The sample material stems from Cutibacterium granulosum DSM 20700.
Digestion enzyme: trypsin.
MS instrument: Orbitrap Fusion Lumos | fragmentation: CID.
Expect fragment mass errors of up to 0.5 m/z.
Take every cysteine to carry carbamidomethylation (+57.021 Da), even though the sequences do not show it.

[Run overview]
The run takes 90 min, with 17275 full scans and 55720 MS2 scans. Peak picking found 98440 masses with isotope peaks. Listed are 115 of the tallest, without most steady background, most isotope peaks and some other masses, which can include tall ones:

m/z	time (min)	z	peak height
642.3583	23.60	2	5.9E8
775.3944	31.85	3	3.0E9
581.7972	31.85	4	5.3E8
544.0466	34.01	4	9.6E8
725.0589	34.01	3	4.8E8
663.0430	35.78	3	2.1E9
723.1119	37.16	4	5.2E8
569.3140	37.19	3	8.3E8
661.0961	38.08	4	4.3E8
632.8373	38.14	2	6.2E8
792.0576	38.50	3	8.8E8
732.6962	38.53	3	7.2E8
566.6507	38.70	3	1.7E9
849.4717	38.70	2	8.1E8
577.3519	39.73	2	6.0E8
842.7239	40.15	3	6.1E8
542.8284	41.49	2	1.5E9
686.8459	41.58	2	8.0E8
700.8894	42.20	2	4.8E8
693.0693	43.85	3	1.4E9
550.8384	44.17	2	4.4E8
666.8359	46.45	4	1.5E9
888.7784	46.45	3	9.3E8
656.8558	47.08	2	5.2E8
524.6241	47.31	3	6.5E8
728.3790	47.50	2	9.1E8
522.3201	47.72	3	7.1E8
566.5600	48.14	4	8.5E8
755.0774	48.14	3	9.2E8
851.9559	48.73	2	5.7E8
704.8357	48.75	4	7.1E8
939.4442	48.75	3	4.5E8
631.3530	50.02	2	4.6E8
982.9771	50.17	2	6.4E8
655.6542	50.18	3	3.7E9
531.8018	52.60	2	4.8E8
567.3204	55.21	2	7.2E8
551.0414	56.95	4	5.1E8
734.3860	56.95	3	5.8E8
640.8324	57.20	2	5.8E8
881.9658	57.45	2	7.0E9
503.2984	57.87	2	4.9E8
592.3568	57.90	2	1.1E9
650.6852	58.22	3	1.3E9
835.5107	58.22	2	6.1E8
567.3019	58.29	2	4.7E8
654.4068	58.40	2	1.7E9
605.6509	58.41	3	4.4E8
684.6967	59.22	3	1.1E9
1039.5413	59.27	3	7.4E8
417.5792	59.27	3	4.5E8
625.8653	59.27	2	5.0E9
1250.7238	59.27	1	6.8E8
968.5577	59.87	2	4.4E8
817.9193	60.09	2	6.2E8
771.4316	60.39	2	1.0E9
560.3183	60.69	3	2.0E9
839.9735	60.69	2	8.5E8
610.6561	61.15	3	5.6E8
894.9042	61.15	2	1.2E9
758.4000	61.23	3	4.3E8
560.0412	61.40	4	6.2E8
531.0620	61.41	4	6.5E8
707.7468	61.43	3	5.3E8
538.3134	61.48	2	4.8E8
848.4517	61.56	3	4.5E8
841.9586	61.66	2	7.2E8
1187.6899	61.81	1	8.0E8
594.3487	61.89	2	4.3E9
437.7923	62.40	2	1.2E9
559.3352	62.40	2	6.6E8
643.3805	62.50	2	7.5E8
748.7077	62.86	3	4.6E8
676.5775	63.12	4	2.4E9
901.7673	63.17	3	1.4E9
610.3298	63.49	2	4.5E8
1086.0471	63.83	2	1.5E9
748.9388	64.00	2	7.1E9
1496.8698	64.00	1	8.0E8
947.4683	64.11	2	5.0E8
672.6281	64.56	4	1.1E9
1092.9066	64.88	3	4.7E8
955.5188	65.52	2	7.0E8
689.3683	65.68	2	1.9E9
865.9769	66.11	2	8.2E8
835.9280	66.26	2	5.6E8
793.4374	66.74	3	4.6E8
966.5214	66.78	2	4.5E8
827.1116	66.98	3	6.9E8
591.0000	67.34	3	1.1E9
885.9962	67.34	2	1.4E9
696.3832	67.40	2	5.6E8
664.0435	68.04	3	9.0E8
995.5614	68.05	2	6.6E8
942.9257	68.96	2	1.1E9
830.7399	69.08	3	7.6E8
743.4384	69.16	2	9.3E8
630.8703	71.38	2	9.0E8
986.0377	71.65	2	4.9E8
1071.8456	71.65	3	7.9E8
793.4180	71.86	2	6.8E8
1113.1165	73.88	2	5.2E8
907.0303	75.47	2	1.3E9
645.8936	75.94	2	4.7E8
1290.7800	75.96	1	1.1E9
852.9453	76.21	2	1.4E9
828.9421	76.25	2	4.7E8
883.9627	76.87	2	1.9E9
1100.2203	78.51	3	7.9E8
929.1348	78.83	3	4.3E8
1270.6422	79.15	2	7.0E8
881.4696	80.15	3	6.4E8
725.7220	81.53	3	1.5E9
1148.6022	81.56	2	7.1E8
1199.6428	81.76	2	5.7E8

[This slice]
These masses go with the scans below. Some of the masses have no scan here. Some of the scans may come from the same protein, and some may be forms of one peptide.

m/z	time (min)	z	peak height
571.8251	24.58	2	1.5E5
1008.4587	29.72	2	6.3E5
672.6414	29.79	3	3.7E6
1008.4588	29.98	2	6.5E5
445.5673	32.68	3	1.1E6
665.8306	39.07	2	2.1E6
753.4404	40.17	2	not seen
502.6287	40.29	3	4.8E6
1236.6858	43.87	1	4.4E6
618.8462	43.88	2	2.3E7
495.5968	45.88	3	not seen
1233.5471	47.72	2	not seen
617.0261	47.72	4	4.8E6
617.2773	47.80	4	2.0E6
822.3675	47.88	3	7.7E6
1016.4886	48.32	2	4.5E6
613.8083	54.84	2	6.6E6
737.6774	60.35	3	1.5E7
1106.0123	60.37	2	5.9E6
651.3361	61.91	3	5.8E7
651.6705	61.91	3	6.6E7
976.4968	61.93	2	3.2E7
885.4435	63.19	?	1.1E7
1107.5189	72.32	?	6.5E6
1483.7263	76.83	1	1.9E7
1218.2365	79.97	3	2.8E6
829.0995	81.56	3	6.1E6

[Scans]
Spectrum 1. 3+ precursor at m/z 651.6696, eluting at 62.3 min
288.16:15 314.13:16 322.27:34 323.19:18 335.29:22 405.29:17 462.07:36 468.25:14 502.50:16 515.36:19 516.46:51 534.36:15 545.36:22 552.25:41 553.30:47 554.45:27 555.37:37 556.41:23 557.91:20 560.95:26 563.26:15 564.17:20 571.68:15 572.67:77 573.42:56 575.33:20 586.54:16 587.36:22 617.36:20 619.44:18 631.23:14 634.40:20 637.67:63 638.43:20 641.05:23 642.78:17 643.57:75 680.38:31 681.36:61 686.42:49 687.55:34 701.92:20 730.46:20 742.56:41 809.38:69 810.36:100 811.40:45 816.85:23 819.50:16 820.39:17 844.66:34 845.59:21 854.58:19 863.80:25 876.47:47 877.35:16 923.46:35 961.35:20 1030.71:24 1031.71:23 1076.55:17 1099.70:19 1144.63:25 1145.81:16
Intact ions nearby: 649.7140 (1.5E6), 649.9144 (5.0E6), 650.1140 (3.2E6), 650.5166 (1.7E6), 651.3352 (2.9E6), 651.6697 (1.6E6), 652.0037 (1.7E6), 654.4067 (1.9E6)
Leading candidate: KVPFTGTLWIEQDDFR with an M+1 precursor, probability 0.40; or KVPFTGTLWIEQ[Deamidated]DDFR, probability 0.35; or other, probability 0.25
Source protein: Glutamine--tRNA ligase (L860_01220, A0A9X5LUW8), if the peptide is right
Identified fragments for the leading candidate:
- 322.27: y_2
- 552.25: y_4
- 680.38: y_5
- 809.38: y_6
- 405.29: y_6++
- 573.42: b_5
- 844.66: b_8
- 1030.71: b_9
- 572.67: b_10++
- 845.59: b_8 isotope

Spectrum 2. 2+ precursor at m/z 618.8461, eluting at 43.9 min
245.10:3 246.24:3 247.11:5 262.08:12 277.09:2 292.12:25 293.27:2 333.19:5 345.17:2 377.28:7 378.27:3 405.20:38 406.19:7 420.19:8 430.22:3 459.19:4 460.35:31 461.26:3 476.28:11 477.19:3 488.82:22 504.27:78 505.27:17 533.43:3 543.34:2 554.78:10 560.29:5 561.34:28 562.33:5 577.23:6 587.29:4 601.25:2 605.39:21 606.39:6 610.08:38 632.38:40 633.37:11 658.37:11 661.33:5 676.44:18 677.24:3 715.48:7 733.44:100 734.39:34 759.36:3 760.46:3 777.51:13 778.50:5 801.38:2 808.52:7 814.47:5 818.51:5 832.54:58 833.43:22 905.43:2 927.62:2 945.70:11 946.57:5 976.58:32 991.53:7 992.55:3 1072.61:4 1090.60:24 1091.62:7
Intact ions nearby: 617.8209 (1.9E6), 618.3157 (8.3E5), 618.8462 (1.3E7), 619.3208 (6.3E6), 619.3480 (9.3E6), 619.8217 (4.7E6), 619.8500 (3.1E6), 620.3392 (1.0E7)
Leading candidate: GAYLVTATDVVK, probability 0.99
Source protein: Glutamine--tRNA ligase (L860_01220, A0A9X5LUW8)
Identified fragments:
- 246.24: y_2
- 460.35: y_4
- 561.34: y_5
- 632.38: y_6
- 733.44: y_7
- 832.54: y_8
- 945.70: y_9
- 554.78: y_10++
- 292.12: b_3
- 405.20: b_4
- 504.27: b_5
- 605.39: b_6
- 676.44: b_7
- 777.51: b_8
- 991.53: b_10
- 1090.60: b_11
- 543.34: y_5-H2O
- 715.48: y_7-H2O
- 814.47: y_8-H2O
- 927.62: y_9-H2O
- 587.29: b_6-H2O
- 658.37: b_7-H2O
- 759.36: b_8-H2O
- 1072.61: b_11-H2O
- 377.28: a_4
- 476.28: a_5
- 610.08: precursor-H2O++
- 406.19: b_4 isotope
- 461.26: y_4 isotope
- 505.27: b_5 isotope
- 562.33: y_5 isotope
- 606.39: b_6 isotope
- 633.37: y_6 isotope
- 677.24: b_7 isotope
- 734.39: y_7 isotope
- 778.50: b_8 isotope
- 833.43: y_8 isotope
- 946.57: y_9 isotope
- 992.55: b_10 isotope

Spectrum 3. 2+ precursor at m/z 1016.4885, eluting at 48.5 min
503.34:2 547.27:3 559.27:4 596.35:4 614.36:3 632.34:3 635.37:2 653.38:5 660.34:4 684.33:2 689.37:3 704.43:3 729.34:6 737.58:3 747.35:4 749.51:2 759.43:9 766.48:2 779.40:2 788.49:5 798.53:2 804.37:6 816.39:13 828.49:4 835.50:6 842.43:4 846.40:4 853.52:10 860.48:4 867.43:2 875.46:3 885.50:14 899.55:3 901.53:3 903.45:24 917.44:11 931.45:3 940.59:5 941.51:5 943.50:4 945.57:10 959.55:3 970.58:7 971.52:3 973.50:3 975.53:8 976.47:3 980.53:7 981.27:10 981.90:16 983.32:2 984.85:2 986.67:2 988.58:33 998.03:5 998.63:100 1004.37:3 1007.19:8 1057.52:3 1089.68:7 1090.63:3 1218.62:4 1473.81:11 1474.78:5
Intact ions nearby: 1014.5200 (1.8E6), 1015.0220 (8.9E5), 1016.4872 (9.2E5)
Leading candidate: LDDTNPGTENPEFVQSIR, probability 0.90
Source protein: Glutamine--tRNA ligase (L860_01220, A0A9X5LUW8)
Identified fragments:
- 503.34: y_4
- 749.51: y_6
- 975.53: y_8
- 1089.68: y_9
- 1218.62: y_10
- 1473.81: y_13
- 559.27: b_5
- 943.50: b_9
- 1057.52: b_10
- 860.48: y_7-H2O
- 1007.19: precursor-H2O++
- 976.47: y_8 isotope
- 1090.63: y_9 isotope
- 1474.78: y_13 isotope

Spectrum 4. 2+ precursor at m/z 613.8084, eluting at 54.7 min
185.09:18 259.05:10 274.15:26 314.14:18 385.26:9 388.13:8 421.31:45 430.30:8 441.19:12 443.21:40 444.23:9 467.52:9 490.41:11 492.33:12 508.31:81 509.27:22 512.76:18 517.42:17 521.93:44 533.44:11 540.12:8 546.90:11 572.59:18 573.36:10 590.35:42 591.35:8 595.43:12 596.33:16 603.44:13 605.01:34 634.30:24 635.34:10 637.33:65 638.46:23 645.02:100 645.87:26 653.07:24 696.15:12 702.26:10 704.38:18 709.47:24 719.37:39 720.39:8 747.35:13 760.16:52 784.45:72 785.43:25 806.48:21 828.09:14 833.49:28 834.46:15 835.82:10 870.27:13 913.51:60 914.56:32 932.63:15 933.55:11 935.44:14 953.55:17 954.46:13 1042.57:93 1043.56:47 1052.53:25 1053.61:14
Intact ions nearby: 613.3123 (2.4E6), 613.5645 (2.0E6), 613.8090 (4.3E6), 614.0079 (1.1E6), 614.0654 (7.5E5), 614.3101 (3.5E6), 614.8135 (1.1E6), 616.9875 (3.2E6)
Leading candidate: AIEEFESFVR, probability 0.99
Source protein: Glutamine--tRNA ligase (L860_01220, A0A9X5LUW8)
Identified fragments:
- 274.15: y_2
- 421.31: y_3
- 508.31: y_4
- 637.33: y_5
- 784.45: y_6
- 913.51: y_7
- 1042.57: y_8
- 521.93: y_8++
- 185.09: b_2
- 314.14: b_3
- 443.21: b_4
- 590.35: b_5
- 719.37: b_6
- 806.48: b_7
- 953.55: b_8
- 1052.53: b_9
- 935.44: b_8-H2O
- 605.01: precursor-H2O++
- 444.23: b_4 isotope
- 509.27: y_4 isotope
- 591.35: b_5 isotope
- 638.46: y_5 isotope
- 720.39: b_6 isotope
- 785.43: y_6 isotope
- 914.56: y_7 isotope
- 954.46: b_8 isotope
- 1043.56: y_8 isotope
- 1053.61: b_9 isotope

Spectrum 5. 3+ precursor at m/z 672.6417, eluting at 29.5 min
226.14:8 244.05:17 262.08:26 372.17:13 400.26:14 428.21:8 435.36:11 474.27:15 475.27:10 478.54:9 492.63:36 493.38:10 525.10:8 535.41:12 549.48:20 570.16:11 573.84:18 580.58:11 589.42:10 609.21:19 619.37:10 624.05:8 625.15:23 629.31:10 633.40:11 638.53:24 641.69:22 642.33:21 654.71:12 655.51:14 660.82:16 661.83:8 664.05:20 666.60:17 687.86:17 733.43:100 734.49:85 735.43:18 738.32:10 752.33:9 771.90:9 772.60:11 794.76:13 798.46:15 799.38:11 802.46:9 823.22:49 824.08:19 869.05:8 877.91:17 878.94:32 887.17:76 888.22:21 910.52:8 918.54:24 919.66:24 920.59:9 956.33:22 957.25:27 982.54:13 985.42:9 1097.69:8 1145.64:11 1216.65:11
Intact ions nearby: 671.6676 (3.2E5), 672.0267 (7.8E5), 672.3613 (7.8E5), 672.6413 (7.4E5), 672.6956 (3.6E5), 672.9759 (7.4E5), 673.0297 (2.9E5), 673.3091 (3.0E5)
Leading candidate: NEQGNVVEVHASYDPDSR, probability 0.99
Source protein: Glutamine--tRNA ligase (L860_01220, A0A9X5LUW8)
Identified fragments:
- 262.08: y_2
- 474.27: y_4
- 752.33: y_6
- 910.52: y_8
- 573.84: y_10++
- 638.53: y_11++
- 687.86: y_12++
- 794.76: y_14++
- 823.22: y_15++
- 887.17: y_16++
- 244.05: b_2
- 372.17: b_3
- 642.33: b_6
- 771.90: b_14++
- 226.14: b_2-H2O
- 525.10: b_5-H2O
- 625.15: b_6-NH3
- 869.05: b_16-H2O++
- 589.42: b_11++ or y_5
- 877.91: b_16++ or y_16-H2O++

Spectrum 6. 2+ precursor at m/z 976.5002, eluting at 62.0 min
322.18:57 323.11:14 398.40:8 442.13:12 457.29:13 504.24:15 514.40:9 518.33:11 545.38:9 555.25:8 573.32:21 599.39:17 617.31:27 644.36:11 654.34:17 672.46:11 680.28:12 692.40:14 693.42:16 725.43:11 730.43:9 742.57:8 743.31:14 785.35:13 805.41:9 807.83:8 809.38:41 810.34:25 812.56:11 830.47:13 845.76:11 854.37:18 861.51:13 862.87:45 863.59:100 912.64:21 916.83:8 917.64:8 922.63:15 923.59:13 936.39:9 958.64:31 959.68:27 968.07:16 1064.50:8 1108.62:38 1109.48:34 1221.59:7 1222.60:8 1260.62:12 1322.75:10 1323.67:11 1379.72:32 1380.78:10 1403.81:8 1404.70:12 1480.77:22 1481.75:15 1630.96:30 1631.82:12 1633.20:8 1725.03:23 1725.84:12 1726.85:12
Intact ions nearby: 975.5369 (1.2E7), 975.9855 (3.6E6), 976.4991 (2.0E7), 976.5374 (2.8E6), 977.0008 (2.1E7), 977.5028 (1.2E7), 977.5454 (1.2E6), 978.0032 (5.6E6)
Leading candidate: KVPFTGTLWIEQDDFR, probability 0.99
Source protein: Glutamine--tRNA ligase (L860_01220, A0A9X5LUW8)
Identified fragments:
- 322.18: y_2
- 680.28: y_5
- 809.38: y_6
- 922.63: y_7
- 1108.62: y_8
- 1221.59: y_9
- 1322.75: y_10
- 1379.72: y_11
- 1480.77: y_12
- 1725.03: y_14
- 862.87: y_14++
- 912.64: y_15++
- 573.32: b_5
- 1630.96: b_14
- 555.25: b_5-H2O
- 545.38: a_5
- 810.34: y_6 isotope
- 1380.78: y_11 isotope
- 1481.75: y_12 isotope
- 1631.82: b_14 isotope
- 1725.84: y_14 isotope

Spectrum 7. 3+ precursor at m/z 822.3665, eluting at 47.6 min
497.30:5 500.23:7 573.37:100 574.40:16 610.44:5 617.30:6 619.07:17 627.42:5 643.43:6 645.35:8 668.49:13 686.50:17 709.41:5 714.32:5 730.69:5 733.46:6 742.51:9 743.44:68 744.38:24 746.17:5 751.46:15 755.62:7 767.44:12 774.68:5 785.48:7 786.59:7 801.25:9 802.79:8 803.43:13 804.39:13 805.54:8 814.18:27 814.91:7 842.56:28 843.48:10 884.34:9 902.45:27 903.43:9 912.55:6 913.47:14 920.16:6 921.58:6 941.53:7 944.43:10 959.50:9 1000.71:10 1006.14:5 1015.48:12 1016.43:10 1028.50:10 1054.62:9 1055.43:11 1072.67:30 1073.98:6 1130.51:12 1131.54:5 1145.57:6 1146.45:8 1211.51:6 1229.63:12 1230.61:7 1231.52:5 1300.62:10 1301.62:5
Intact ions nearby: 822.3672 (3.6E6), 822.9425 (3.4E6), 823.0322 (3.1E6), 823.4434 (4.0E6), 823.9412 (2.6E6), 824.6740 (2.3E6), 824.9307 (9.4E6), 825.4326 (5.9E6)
Leading candidate: STMHWVSAQHAVDATVCMYDR, probability 0.99
Source protein: Glutamine--tRNA ligase (L860_01220, A0A9X5LUW8)
Identified fragments:
- 744.38: y_5
- 944.43: y_7
- 1015.48: y_8
- 1130.51: y_9
- 1229.63: y_10
- 1300.62: y_11
- 643.43: b_5
- 742.51: b_6
- 1028.50: b_9
- 619.07: b_11++
- 668.49: b_12++
- 941.53: b_17++
- 1146.45: b_20++
- 1016.43: y_8 isotope
- 1131.54: y_9 isotope
- 1230.61: y_10 isotope
- 1301.62: y_11 isotope

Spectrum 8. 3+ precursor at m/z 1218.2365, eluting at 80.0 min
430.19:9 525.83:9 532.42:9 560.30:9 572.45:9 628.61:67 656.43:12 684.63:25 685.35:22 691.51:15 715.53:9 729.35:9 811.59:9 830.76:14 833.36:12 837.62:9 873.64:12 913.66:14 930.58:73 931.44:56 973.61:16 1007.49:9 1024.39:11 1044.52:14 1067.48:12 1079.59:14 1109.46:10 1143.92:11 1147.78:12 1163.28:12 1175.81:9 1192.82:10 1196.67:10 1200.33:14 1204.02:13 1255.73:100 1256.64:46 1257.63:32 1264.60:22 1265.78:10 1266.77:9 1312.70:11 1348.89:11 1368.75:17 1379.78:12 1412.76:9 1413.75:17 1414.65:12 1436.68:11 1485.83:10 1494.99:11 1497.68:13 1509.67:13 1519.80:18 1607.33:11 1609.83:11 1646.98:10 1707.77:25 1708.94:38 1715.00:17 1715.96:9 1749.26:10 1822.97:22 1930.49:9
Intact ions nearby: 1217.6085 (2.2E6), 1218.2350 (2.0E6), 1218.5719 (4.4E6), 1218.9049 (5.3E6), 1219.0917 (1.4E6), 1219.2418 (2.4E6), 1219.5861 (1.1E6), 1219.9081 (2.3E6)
Leading candidate: LVLDGWPTDEDGNPVVDWFELPNNPGDEQAGTR, probability 0.90
Source protein: Glutamine--tRNA ligase (L860_01220, A0A9X5LUW8)
Identified fragments:
- 532.42: y_5
- 833.36: y_8
- 930.58: y_9
- 1044.52: y_10
- 1255.73: y_12
- 628.61: y_12++
- 1368.75: y_13
- 1497.68: y_14
- 973.61: y_17++
- 1436.68: y_26++
- 684.63: b_6
- 1412.76: b_13
- 1509.67: b_14
- 1707.77: b_16
- 1822.97: b_17
- 656.43: a_6
- 1256.64: y_12 isotope

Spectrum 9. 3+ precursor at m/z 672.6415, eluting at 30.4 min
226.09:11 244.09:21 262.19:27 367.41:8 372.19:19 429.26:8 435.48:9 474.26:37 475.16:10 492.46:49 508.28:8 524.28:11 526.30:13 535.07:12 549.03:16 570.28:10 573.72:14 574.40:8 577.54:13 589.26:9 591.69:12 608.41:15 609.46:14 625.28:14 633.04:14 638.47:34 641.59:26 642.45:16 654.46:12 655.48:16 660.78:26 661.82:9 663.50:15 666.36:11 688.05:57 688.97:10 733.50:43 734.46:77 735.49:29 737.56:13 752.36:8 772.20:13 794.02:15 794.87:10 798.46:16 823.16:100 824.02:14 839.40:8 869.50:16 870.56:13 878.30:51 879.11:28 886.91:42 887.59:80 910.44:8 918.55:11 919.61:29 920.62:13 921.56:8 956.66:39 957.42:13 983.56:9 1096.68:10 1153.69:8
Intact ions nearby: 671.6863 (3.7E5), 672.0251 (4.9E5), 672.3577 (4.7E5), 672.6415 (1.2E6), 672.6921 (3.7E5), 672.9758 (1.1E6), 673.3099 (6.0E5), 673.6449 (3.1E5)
Same precursor as scan 5. Recurring here: that scan's y_4, y_6, y_8, y_10++, y_11++, y_12++, y_15++ and y_16++.
Leading candidate: NEQGNVVEVHASYDPDSR, probability 0.99
Source protein: Glutamine--tRNA ligase (L860_01220, A0A9X5LUW8)
Identified fragments:
- 262.19: y_2
- 474.26: y_4
- 589.26: y_5
- 752.36: y_6
- 839.40: y_7
- 910.44: y_8
- 524.28: y_9++
- 573.72: y_10++
- 638.47: y_11++
- 688.05: y_12++
- 737.56: y_13++
- 823.16: y_15++
- 886.91: y_16++
- 244.09: b_2
- 372.19: b_3
- 429.26: b_4
- 633.04: b_12++
- 772.20: b_14++
- 878.30: b_16++
- 226.09: b_2-H2O
- 625.28: b_6-NH3
- 475.16: y_4 isotope

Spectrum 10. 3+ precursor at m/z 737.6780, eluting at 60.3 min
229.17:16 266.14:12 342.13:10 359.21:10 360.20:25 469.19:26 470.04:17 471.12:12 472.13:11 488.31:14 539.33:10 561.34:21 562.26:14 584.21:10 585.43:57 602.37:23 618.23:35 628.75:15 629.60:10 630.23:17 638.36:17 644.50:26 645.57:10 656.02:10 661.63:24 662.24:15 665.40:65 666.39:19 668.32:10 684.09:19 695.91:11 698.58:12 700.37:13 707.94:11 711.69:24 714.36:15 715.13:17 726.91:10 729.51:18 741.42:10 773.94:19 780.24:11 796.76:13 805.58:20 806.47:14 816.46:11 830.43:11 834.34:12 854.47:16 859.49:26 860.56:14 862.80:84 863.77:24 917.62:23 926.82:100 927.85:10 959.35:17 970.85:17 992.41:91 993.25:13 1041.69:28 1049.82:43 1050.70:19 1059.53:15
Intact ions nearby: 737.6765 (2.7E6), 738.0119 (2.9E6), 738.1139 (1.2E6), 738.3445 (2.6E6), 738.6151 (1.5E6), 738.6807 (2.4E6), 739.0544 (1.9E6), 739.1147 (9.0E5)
Leading candidate: IDMQNENMWLRDPVMYR, probability 0.99
Source protein: Glutamine--tRNA ligase (L860_01220, A0A9X5LUW8)
Identified fragments:
- 469.19: y_3
- 665.40: y_5
- 780.24: y_6
- 684.09: y_10++
- 805.58: y_12++
- 862.80: y_13++
- 926.82: y_14++
- 992.41: y_15++
- 229.17: b_2
- 360.20: b_3
- 488.31: b_4
- 602.37: b_5
- 638.36: b_10++
- 773.94: b_12++
- 342.13: b_3-H2O
- 584.21: b_5-H2O
- 714.36: b_6-NH3
- 618.23: y_9++ or y_14+++
- 1049.82: y_16++ or y_8
- 666.39: y_5 isotope

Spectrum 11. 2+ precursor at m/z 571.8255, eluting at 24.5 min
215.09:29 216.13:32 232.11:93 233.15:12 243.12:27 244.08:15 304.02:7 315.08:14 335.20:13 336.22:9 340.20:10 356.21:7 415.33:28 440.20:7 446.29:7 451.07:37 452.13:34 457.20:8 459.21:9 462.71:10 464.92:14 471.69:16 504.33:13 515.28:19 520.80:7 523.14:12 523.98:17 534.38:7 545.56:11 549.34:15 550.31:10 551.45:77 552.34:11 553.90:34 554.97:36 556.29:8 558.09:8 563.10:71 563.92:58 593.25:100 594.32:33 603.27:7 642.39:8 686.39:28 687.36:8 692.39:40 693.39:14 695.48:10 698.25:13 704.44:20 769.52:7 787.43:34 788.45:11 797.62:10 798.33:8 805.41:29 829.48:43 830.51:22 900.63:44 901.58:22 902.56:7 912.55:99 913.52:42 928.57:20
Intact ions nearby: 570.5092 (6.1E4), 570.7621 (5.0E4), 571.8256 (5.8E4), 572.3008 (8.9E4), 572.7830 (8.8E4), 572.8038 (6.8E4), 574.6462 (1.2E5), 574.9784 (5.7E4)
Leading candidate: LELTHTITSK, probability 0.99
Source protein: Glutamine--tRNA ligase (L860_01220, A0A9X5LUW8)
Identified fragments:
- 335.20: y_3
- 549.34: y_5
- 686.39: y_6
- 787.43: y_7
- 900.63: y_8
- 451.07: y_8++
- 515.28: y_9++
- 243.12: b_2
- 356.21: b_3
- 457.20: b_4
- 695.48: b_6
- 769.52: y_7-H2O
- 440.20: b_4-NH3
- 215.09: a_2
- 563.10: precursor-H2O++
- 687.36: y_6 isotope
- 788.45: y_7 isotope
- 901.58: y_8 isotope

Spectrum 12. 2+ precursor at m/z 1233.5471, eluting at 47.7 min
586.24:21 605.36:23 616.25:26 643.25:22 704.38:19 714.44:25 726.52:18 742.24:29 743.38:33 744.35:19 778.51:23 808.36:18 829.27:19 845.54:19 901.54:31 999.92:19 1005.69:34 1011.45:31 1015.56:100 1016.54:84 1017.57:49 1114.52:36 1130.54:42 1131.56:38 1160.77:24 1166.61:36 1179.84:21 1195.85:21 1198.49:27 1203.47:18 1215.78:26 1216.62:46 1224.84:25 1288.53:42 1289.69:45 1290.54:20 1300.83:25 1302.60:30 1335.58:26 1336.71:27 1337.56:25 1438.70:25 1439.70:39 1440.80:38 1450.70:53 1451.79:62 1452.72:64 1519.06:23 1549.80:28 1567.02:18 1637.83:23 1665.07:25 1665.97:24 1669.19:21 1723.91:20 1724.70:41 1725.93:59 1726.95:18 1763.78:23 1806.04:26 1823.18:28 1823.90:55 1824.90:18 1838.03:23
Against scan 7, this peptide measures about 1.00 Da heavier. Shared peaks include scan 7's b_5, y_5, y_8 and y_9.
Leading candidate: STMHWVSAQ[Deamidated]HAVDATVCMYDR, probability 0.70; or other, probability 0.30
Source protein: Glutamine--tRNA ligase (L860_01220, A0A9X5LUW8), if the peptide is right
Identified fragments:
- 744.35: y_5
- 1015.56: y_8
- 1130.54: y_9
- 1637.83: y_14
- 1724.70: y_15
- 1823.90: y_16
- 1005.69: y_17++
- 643.25: b_5
- 1166.61: b_10
- 1336.71: b_12
- 1451.79: b_13
- 726.52: b_13++
- 1549.80: y_13-NH3
- 1011.45: b_9-H2O
- 714.44: a_6
- 1224.84: precursor-H2O++
- 1131.56: y_9 isotope
- 1337.56: b_12 isotope
- 1452.72: b_13 isotope
- 1824.90: y_16 isotope

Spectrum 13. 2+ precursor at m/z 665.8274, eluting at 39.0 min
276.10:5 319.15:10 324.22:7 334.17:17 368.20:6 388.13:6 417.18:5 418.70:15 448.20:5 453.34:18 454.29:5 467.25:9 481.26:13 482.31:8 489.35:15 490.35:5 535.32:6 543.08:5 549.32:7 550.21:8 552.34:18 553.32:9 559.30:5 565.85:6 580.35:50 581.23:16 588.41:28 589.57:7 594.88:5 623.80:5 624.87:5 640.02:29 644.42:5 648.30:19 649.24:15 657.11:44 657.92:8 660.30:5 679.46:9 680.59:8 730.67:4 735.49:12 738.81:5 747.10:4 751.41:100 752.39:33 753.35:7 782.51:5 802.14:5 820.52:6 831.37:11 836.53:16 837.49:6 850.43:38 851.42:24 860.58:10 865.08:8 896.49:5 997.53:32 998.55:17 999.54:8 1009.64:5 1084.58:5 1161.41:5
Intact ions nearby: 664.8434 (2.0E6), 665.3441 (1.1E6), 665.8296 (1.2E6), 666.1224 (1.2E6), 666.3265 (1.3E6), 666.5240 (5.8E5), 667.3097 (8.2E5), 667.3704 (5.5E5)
Leading candidate: LGYFVSDTETAK, probability 0.90
Source protein: Glutamine--tRNA ligase (L860_01220, A0A9X5LUW8)
Identified fragments:
- 319.15: y_3
- 448.20: y_4
- 549.32: y_5
- 751.41: y_7
- 850.43: y_8
- 997.53: y_9
- 334.17: b_3
- 481.26: b_4
- 580.35: b_5
- 782.51: b_7
- 453.34: a_4
- 552.34: a_5
- 657.11: precursor-H2O++
- 581.23: b_5 isotope
- 752.39: y_7 isotope
- 851.42: y_8 isotope
- 998.55: y_9 isotope

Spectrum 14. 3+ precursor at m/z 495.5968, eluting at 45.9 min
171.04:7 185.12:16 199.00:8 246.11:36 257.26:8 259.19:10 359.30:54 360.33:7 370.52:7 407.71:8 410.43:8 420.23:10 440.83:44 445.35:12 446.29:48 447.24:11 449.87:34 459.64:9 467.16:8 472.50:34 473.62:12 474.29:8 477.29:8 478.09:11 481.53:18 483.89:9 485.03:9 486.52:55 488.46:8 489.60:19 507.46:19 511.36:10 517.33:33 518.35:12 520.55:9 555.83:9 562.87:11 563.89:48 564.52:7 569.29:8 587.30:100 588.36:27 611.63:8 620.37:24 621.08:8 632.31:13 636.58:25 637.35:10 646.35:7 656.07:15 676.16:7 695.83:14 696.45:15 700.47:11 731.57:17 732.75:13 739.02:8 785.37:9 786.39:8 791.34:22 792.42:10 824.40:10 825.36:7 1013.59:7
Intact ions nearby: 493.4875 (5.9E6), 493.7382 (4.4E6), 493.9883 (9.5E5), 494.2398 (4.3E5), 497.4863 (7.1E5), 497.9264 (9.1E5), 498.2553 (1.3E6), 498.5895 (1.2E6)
Leading candidate: DRPAEESLDLLAR, probability 0.99
Source protein: Glutamine--tRNA ligase (L860_01220, A0A9X5LUW8)
Identified fragments:
- 246.11: y_2
- 359.30: y_3
- 472.50: y_4
- 587.30: y_5
- 700.47: y_6
- 185.12: b_3++
- 569.29: b_5
- 785.37: b_7
- 449.87: b_8++
- 1013.59: b_9
- 507.46: b_9++
- 563.89: b_10++
- 620.37: b_11++
- 656.07: b_12++
- 440.83: b_8-H2O++
- 360.33: y_3 isotope
- 473.62: y_4 isotope
- 588.36: y_5 isotope

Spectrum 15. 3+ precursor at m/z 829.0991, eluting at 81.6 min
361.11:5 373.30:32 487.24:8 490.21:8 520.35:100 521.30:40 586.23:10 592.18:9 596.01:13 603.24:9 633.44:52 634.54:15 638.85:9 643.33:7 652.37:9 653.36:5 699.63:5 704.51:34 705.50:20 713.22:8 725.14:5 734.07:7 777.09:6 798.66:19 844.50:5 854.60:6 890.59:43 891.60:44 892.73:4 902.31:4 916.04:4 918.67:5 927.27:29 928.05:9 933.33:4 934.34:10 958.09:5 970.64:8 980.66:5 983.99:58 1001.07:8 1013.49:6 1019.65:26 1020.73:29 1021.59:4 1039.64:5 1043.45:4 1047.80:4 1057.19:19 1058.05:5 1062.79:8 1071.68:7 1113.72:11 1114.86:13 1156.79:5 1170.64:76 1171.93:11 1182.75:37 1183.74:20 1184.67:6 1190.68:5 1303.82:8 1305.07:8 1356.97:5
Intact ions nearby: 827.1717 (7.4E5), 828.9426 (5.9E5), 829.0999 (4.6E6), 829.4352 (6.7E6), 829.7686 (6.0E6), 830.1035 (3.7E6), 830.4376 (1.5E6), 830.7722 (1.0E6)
Leading candidate: IVHASDYFEQLYEWALFLIK, probability 0.99
Source protein: Glutamine--tRNA ligase (L860_01220, A0A9X5LUW8)
Identified fragments:
- 373.30: y_3
- 520.35: y_4
- 633.44: y_5
- 704.51: y_6
- 890.59: y_7
- 1019.65: y_8
- 1182.75: y_9
- 592.18: y_9++
- 777.09: y_12++
- 933.33: b_8
- 1190.68: b_10
- 596.01: b_10++
- 652.37: b_11++
- 734.07: b_12++
- 798.66: b_13++
- 891.60: b_14++
- 927.27: b_15++
- 1057.19: b_17++
- 1113.72: b_18++
- 980.66: y_15-H2O++
- 490.21: b_5-H2O
- 643.33: b_11-H2O++
- 521.30: y_4 isotope
- 634.54: y_5 isotope
- 705.50: y_6 isotope
- 1183.74: y_9 isotope

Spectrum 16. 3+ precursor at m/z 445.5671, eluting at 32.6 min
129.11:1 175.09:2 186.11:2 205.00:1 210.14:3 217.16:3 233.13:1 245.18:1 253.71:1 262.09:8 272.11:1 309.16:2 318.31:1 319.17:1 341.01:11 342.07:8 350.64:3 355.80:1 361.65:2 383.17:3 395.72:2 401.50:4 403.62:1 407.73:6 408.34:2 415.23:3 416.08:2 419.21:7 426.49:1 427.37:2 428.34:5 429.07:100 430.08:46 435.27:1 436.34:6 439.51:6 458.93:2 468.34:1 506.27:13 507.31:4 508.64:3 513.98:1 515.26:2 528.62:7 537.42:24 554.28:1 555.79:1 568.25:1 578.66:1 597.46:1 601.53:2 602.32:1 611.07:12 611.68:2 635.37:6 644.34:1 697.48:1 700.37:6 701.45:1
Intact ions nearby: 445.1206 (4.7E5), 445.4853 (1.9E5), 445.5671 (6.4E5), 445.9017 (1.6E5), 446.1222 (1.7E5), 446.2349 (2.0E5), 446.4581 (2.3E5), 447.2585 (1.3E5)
Leading candidate: GGFGKPGVESPFR, probability 0.99
Source protein: Glutamine--tRNA ligase (L860_01220, A0A9X5LUW8)
Identified fragments:
- 419.21: y_3
- 210.14: y_3++
- 506.27: y_4
- 635.37: y_5
- 537.42: y_10++
- 611.07: y_11++
- 262.09: b_3
- 700.37: b_8
- 350.64: b_8++
- 415.23: b_9++
- 429.07: b_5-H2O
- 701.45: b_8 isotope

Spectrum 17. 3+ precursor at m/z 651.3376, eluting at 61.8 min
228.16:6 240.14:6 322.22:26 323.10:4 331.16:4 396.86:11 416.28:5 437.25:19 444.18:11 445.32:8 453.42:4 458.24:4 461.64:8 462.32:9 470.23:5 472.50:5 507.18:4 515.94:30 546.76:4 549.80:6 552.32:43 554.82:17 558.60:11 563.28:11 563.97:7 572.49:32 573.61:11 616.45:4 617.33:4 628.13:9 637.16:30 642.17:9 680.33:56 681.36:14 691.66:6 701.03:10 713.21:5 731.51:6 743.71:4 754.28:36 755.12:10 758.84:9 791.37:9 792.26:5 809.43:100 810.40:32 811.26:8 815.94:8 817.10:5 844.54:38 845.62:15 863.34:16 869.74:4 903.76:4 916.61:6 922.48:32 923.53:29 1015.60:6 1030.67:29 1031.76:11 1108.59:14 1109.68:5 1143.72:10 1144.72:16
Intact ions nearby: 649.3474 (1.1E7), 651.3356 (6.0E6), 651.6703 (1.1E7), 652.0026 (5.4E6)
Same neutral mass as scan 6, at another charge and at about the same time. Shared peaks include that scan's y_2, y_5, y_6, y_7, y_8 and y_14++.
Leading candidate: KVPFTGTLWIEQDDFR, probability 0.99
Source protein: Glutamine--tRNA ligase (L860_01220, A0A9X5LUW8)
Identified fragments:
- 322.22: y_2
- 437.25: y_3
- 552.32: y_4
- 680.33: y_5
- 809.43: y_6
- 922.48: y_7
- 1108.59: y_8
- 554.82: y_8++
- 863.34: y_14++
- 228.16: b_2
- 472.50: b_4
- 731.51: b_7
- 844.54: b_8
- 1030.67: b_9
- 515.94: b_9++
- 1143.72: b_10
- 572.49: b_10++
- 637.16: b_11++
- 701.03: b_12++
- 758.84: b_13++
- 815.94: b_14++
- 791.37: y_6-H2O
- 628.13: b_11-H2O++
- 681.36: y_5 isotope
- 792.26: y_6-H2O isotope
- 810.40: y_6 isotope
- 845.62: b_8 isotope
- 1031.76: b_9 isotope
- 1109.68: y_8 isotope

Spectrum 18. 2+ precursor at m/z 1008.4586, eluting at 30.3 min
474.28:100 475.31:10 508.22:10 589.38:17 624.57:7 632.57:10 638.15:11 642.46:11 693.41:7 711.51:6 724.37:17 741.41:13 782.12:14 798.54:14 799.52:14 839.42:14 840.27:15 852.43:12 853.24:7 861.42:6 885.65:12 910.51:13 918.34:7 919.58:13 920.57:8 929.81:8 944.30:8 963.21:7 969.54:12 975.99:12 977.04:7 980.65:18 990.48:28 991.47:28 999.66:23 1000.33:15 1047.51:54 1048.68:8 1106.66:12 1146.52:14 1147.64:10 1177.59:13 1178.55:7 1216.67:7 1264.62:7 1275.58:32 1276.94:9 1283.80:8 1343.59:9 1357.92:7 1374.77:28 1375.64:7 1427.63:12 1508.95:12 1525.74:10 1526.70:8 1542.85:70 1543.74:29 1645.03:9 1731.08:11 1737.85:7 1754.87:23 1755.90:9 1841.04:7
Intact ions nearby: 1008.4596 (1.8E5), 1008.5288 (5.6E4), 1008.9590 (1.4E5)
The same neutral mass as scan 9, in a different charge state and at about the same time. The peaks in common include scan 9's y_4, y_5, y_7 and y_8.
Leading candidate: NEQGNVVEVHASYDPDSR, probability 0.99
Source protein: Glutamine--tRNA ligase (L860_01220, A0A9X5LUW8)
Identified fragments:
- 474.28: y_4
- 589.38: y_5
- 839.42: y_7
- 910.51: y_8
- 1047.51: y_9
- 1146.52: y_10
- 1275.58: y_11
- 1374.77: y_12
- 642.46: b_6
- 741.41: b_7
- 969.54: b_9
- 1106.66: b_10
- 1177.59: b_11
- 1264.62: b_12
- 1427.63: b_13
- 1542.85: b_14
- 1754.87: b_16
- 724.37: b_7-NH3
- 852.43: b_8-H2O
- 1525.74: b_14-NH3
- 1737.85: b_16-NH3
- 999.66: precursor-H2O++
- 475.31: y_4 isotope
- 853.24: b_8-H2O isotope
- 1048.68: y_9 isotope
- 1147.64: y_10 isotope
- 1178.55: b_11 isotope
- 1375.64: y_12 isotope
- 1526.70: b_14-NH3 isotope
- 1543.74: b_14 isotope

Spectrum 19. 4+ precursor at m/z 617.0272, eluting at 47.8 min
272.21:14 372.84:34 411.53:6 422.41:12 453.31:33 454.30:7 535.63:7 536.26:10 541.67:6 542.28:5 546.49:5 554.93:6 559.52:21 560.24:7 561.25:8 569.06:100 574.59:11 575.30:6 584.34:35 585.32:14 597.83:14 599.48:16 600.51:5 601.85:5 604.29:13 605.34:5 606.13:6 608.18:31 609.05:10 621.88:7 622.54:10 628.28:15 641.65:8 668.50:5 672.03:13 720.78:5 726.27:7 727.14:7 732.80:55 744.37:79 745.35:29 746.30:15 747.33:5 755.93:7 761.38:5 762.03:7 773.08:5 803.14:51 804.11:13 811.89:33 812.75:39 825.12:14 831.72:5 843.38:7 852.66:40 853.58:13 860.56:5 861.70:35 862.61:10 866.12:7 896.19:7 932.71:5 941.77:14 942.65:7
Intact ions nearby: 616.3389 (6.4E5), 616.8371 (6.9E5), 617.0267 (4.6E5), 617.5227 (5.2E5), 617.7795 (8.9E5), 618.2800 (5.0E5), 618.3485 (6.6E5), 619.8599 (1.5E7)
Same neutral mass as scan 7, at another charge and at about the same time. The peaks in common include scan 7's b_12++, b_17++ and y_5.
Leading candidate: STMHWVSAQHAVDATVCMYDR, probability 0.99
Source protein: Glutamine--tRNA ligase (L860_01220, A0A9X5LUW8)
Identified fragments:
- 453.31: y_3
- 584.34: y_4
- 744.37: y_5
- 372.84: y_5++
- 843.38: y_6
- 422.41: y_6++
- 668.50: b_12++
- 761.38: b_14++
- 811.89: b_15++
- 861.70: b_16++
- 941.77: b_17++
- 628.28: b_17+++
- 672.03: b_18+++
- 272.21: y_2-H2O
- 803.14: b_15-H2O++
- 852.66: b_16-H2O++
- 454.30: y_3 isotope
- 585.32: y_4 isotope
- 745.35: y_5 isotope

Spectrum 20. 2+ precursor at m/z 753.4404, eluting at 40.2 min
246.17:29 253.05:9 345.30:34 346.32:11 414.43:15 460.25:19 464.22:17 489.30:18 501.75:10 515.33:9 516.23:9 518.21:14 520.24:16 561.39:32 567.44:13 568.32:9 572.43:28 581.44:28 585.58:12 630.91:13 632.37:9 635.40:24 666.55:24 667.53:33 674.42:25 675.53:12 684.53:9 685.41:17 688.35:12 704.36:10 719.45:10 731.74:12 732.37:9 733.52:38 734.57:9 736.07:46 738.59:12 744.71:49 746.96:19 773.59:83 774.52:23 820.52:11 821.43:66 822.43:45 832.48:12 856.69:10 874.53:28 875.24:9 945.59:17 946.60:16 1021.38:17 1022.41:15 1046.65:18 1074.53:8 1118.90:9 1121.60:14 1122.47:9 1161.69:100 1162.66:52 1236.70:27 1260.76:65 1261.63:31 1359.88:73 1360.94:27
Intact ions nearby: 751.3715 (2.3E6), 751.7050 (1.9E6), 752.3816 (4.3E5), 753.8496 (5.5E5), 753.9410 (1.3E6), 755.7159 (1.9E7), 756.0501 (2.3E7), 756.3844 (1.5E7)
Against scan 2, this peptide measures about 269.19 Da heavier. Recurring here: scan 2's y_2, y_4, y_6, y_7 and y_8. Moved by the same mass: scan 2's b_4 to 674.42 (b_6 here), b_5 to 773.59 (b_7 here), b_6 to 874.53 (b_8 here), b_8 to 1046.65 (b_10 here), b_10 to 1260.76 (b_12 here).
Leading candidate: LRGAYLVTATDVVK, probability 0.99
Source protein: Glutamine--tRNA ligase (L860_01220, A0A9X5LUW8)
Identified fragments:
- 246.17: y_2
- 345.30: y_3
- 460.25: y_4
- 632.37: y_6
- 733.52: y_7
- 832.48: y_8
- 1236.70: y_12
- 674.42: b_6
- 773.59: b_7
- 874.53: b_8
- 1046.65: b_10
- 1161.69: b_11
- 1260.76: b_12
- 630.91: b_12++
- 1359.88: b_13
- 561.39: y_5 or b_5
- 581.44: b_11++ or y_11-H2O++
- 945.59: y_9 or b_9
- 744.71: precursor-H2O++
- 675.53: b_6 isotope
- 734.57: y_7 isotope
- 774.52: b_7 isotope
- 1162.66: b_11 isotope
- 1261.63: b_12 isotope
- 1360.94: b_13 isotope

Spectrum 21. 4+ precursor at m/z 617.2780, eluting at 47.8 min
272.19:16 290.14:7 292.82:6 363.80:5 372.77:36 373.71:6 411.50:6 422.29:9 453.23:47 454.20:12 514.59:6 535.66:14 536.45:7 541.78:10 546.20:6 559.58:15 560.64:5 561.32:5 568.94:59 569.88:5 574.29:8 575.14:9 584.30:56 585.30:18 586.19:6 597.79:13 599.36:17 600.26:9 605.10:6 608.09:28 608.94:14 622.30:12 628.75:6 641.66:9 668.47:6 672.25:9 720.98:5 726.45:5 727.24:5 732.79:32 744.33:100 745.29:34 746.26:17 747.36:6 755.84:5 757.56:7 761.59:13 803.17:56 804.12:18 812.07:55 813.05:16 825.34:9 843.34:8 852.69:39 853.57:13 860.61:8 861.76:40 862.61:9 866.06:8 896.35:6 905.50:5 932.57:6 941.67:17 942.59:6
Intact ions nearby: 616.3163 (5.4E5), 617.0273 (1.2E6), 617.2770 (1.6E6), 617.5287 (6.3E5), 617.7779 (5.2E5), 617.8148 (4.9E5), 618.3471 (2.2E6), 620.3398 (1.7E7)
Leading candidate: STMHWVSAQHAVDATVCMYDR with an M+1 precursor, probability 0.99
Source protein: Glutamine--tRNA ligase (L860_01220, A0A9X5LUW8)
Identified fragments:
- 290.14: y_2
- 453.23: y_3
- 584.30: y_4
- 292.82: y_4++
- 744.33: y_5
- 372.77: y_5++
- 843.34: y_6
- 422.29: y_6++
- 668.47: b_12++
- 761.59: b_14++
- 812.07: b_15++
- 541.78: b_15+++
- 861.76: b_16++
- 941.67: b_17++
- 272.19: y_2-H2O
- 825.34: y_6-H2O
- 803.17: b_15-H2O++
- 454.20: y_3 isotope
- 585.30: y_4 isotope
- 745.29: y_5 isotope

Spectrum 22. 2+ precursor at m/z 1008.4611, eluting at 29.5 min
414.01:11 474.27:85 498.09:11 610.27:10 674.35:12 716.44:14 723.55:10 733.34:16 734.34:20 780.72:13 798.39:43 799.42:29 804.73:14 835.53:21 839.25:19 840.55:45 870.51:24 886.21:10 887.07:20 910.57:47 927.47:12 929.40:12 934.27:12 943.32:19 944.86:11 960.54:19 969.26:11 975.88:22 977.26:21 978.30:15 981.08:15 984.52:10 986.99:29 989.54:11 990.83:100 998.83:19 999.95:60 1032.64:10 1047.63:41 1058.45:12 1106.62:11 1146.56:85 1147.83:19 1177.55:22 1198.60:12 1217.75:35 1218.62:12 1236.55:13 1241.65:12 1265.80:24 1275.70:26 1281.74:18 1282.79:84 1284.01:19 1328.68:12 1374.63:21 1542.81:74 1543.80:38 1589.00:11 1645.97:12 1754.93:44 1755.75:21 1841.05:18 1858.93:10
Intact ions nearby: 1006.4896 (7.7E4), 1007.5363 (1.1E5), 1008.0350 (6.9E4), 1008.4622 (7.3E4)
The same neutral mass as scan 5, in a different charge state and at about the same time. Shared peaks include scan 5's y_4, y_8 and y_16++.
Leading candidate: NEQGNVVEVHASYDPDSR, probability 0.99
Source protein: Glutamine--tRNA ligase (L860_01220, A0A9X5LUW8)
Identified fragments:
- 474.27: y_4
- 839.25: y_7
- 910.57: y_8
- 1047.63: y_9
- 1146.56: y_10
- 1275.70: y_11
- 1374.63: y_12
- 887.07: y_16++
- 870.51: b_8
- 1106.62: b_10
- 1177.55: b_11
- 1542.81: b_14
- 1754.93: b_16
- 734.34: y_6-H2O
- 723.55: b_7-H2O
- 999.95: precursor-H2O++
- 1543.80: b_14 isotope
- 1755.75: b_16 isotope

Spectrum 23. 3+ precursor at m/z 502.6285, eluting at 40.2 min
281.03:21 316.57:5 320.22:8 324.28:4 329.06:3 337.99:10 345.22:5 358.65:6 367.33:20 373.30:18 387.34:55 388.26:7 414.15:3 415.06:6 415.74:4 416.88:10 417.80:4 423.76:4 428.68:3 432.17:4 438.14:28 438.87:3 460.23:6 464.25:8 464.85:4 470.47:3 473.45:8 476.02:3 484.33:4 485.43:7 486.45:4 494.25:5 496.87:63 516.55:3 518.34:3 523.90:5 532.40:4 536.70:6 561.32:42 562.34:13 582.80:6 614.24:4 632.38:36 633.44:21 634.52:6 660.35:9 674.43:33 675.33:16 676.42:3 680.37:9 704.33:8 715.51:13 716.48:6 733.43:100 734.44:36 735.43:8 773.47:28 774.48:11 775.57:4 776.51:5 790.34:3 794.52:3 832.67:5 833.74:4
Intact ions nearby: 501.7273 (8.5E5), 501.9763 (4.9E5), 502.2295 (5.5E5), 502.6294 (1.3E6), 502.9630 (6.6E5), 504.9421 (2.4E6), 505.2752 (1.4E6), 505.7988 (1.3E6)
Same neutral mass as scan 20, in a different charge state and at about the same time. The peaks in common include scan 20's b_6, b_7, y_3, y_4, y_6 and y_7.
Leading candidate: LRGAYLVTATDVVK, probability 0.99
Source protein: Glutamine--tRNA ligase (L860_01220, A0A9X5LUW8)
Identified fragments:
- 345.22: y_3
- 460.23: y_4
- 632.38: y_6
- 733.43: y_7
- 367.33: y_7++
- 416.88: y_8++
- 674.43: b_6
- 337.99: b_6++
- 773.47: b_7
- 387.34: b_7++
- 438.14: b_8++
- 680.37: b_13++
- 281.03: b_5++ or y_5++
- 464.25: b_9-H2O++ or y_9-H2O++
- 561.32: y_5 or b_5
- 496.87: precursor-H2O+++
- 675.33: b_6 isotope
- 734.44: y_7 isotope
- 774.48: b_7 isotope

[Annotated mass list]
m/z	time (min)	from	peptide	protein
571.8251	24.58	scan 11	LELTHTITSK	Glutamine--tRNA ligase (A0A9X5LUW8)
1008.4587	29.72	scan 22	NEQGNVVEVHASYDPDSR	Glutamine--tRNA ligase (A0A9X5LUW8)
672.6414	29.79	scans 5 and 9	NEQGNVVEVHASYDPDSR	Glutamine--tRNA ligase (A0A9X5LUW8)
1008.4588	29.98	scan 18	NEQGNVVEVHASYDPDSR	Glutamine--tRNA ligase (A0A9X5LUW8)
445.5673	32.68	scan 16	GGFGKPGVESPFR	Glutamine--tRNA ligase (A0A9X5LUW8)
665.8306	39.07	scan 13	LGYFVSDTETAK	Glutamine--tRNA ligase (A0A9X5LUW8)
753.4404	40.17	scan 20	LRGAYLVTATDVVK	Glutamine--tRNA ligase (A0A9X5LUW8)
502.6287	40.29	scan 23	LRGAYLVTATDVVK	Glutamine--tRNA ligase (A0A9X5LUW8)
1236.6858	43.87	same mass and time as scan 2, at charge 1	GAYLVTATDVVK	Glutamine--tRNA ligase (A0A9X5LUW8)
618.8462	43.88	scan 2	GAYLVTATDVVK	Glutamine--tRNA ligase (A0A9X5LUW8)
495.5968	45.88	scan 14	DRPAEESLDLLAR	Glutamine--tRNA ligase (A0A9X5LUW8)
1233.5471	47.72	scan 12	STMHWVSAQ[Deamidated]HAVDATVCMYDR (uncertain)	Glutamine--tRNA ligase (A0A9X5LUW8), if the peptide is right
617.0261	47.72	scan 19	STMHWVSAQHAVDATVCMYDR	Glutamine--tRNA ligase (A0A9X5LUW8)
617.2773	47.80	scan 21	STMHWVSAQHAVDATVCMYDR with an M+1 precursor	Glutamine--tRNA ligase (A0A9X5LUW8)
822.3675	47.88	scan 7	STMHWVSAQHAVDATVCMYDR	Glutamine--tRNA ligase (A0A9X5LUW8)
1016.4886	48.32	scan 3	LDDTNPGTENPEFVQSIR	Glutamine--tRNA ligase (A0A9X5LUW8)
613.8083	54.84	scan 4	AIEEFESFVR	Glutamine--tRNA ligase (A0A9X5LUW8)
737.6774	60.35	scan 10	IDMQNENMWLRDPVMYR	Glutamine--tRNA ligase (A0A9X5LUW8)
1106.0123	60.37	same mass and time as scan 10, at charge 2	IDMQNENMWLRDPVMYR	Glutamine--tRNA ligase (A0A9X5LUW8)
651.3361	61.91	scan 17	KVPFTGTLWIEQDDFR	Glutamine--tRNA ligase (A0A9X5LUW8)
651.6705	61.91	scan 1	KVPFTGTLWIEQDDFR with an M+1 precursor (only a guess)	Glutamine--tRNA ligase (A0A9X5LUW8), if the peptide is right
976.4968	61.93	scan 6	KVPFTGTLWIEQDDFR	Glutamine--tRNA ligase (A0A9X5LUW8)
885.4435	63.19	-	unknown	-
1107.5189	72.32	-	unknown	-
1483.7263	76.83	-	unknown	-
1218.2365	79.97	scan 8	LVLDGWPTDEDGNPVVDWFELPNNPGDEQAGTR	Glutamine--tRNA ligase (A0A9X5LUW8)
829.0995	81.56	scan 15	IVHASDYFEQLYEWALFLIK	Glutamine--tRNA ligase (A0A9X5LUW8)

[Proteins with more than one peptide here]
- Scans 2, 3, 4, 5, 6, 7, 8, 9, 10, 11, 13, 14, 15, 16, 17, 18, 19, 20, 21, 22 and 23: 14 peptides of Glutamine--tRNA ligase (L860_01220, A0A9X5LUW8). These scans cover residues 65-82, 95-114, 133-158, 175-191, 261-270, 323-332, 351-399, 417-448, 460-480 and 529-540 of its 560 residues. Scans 1 and 12 may belong here too.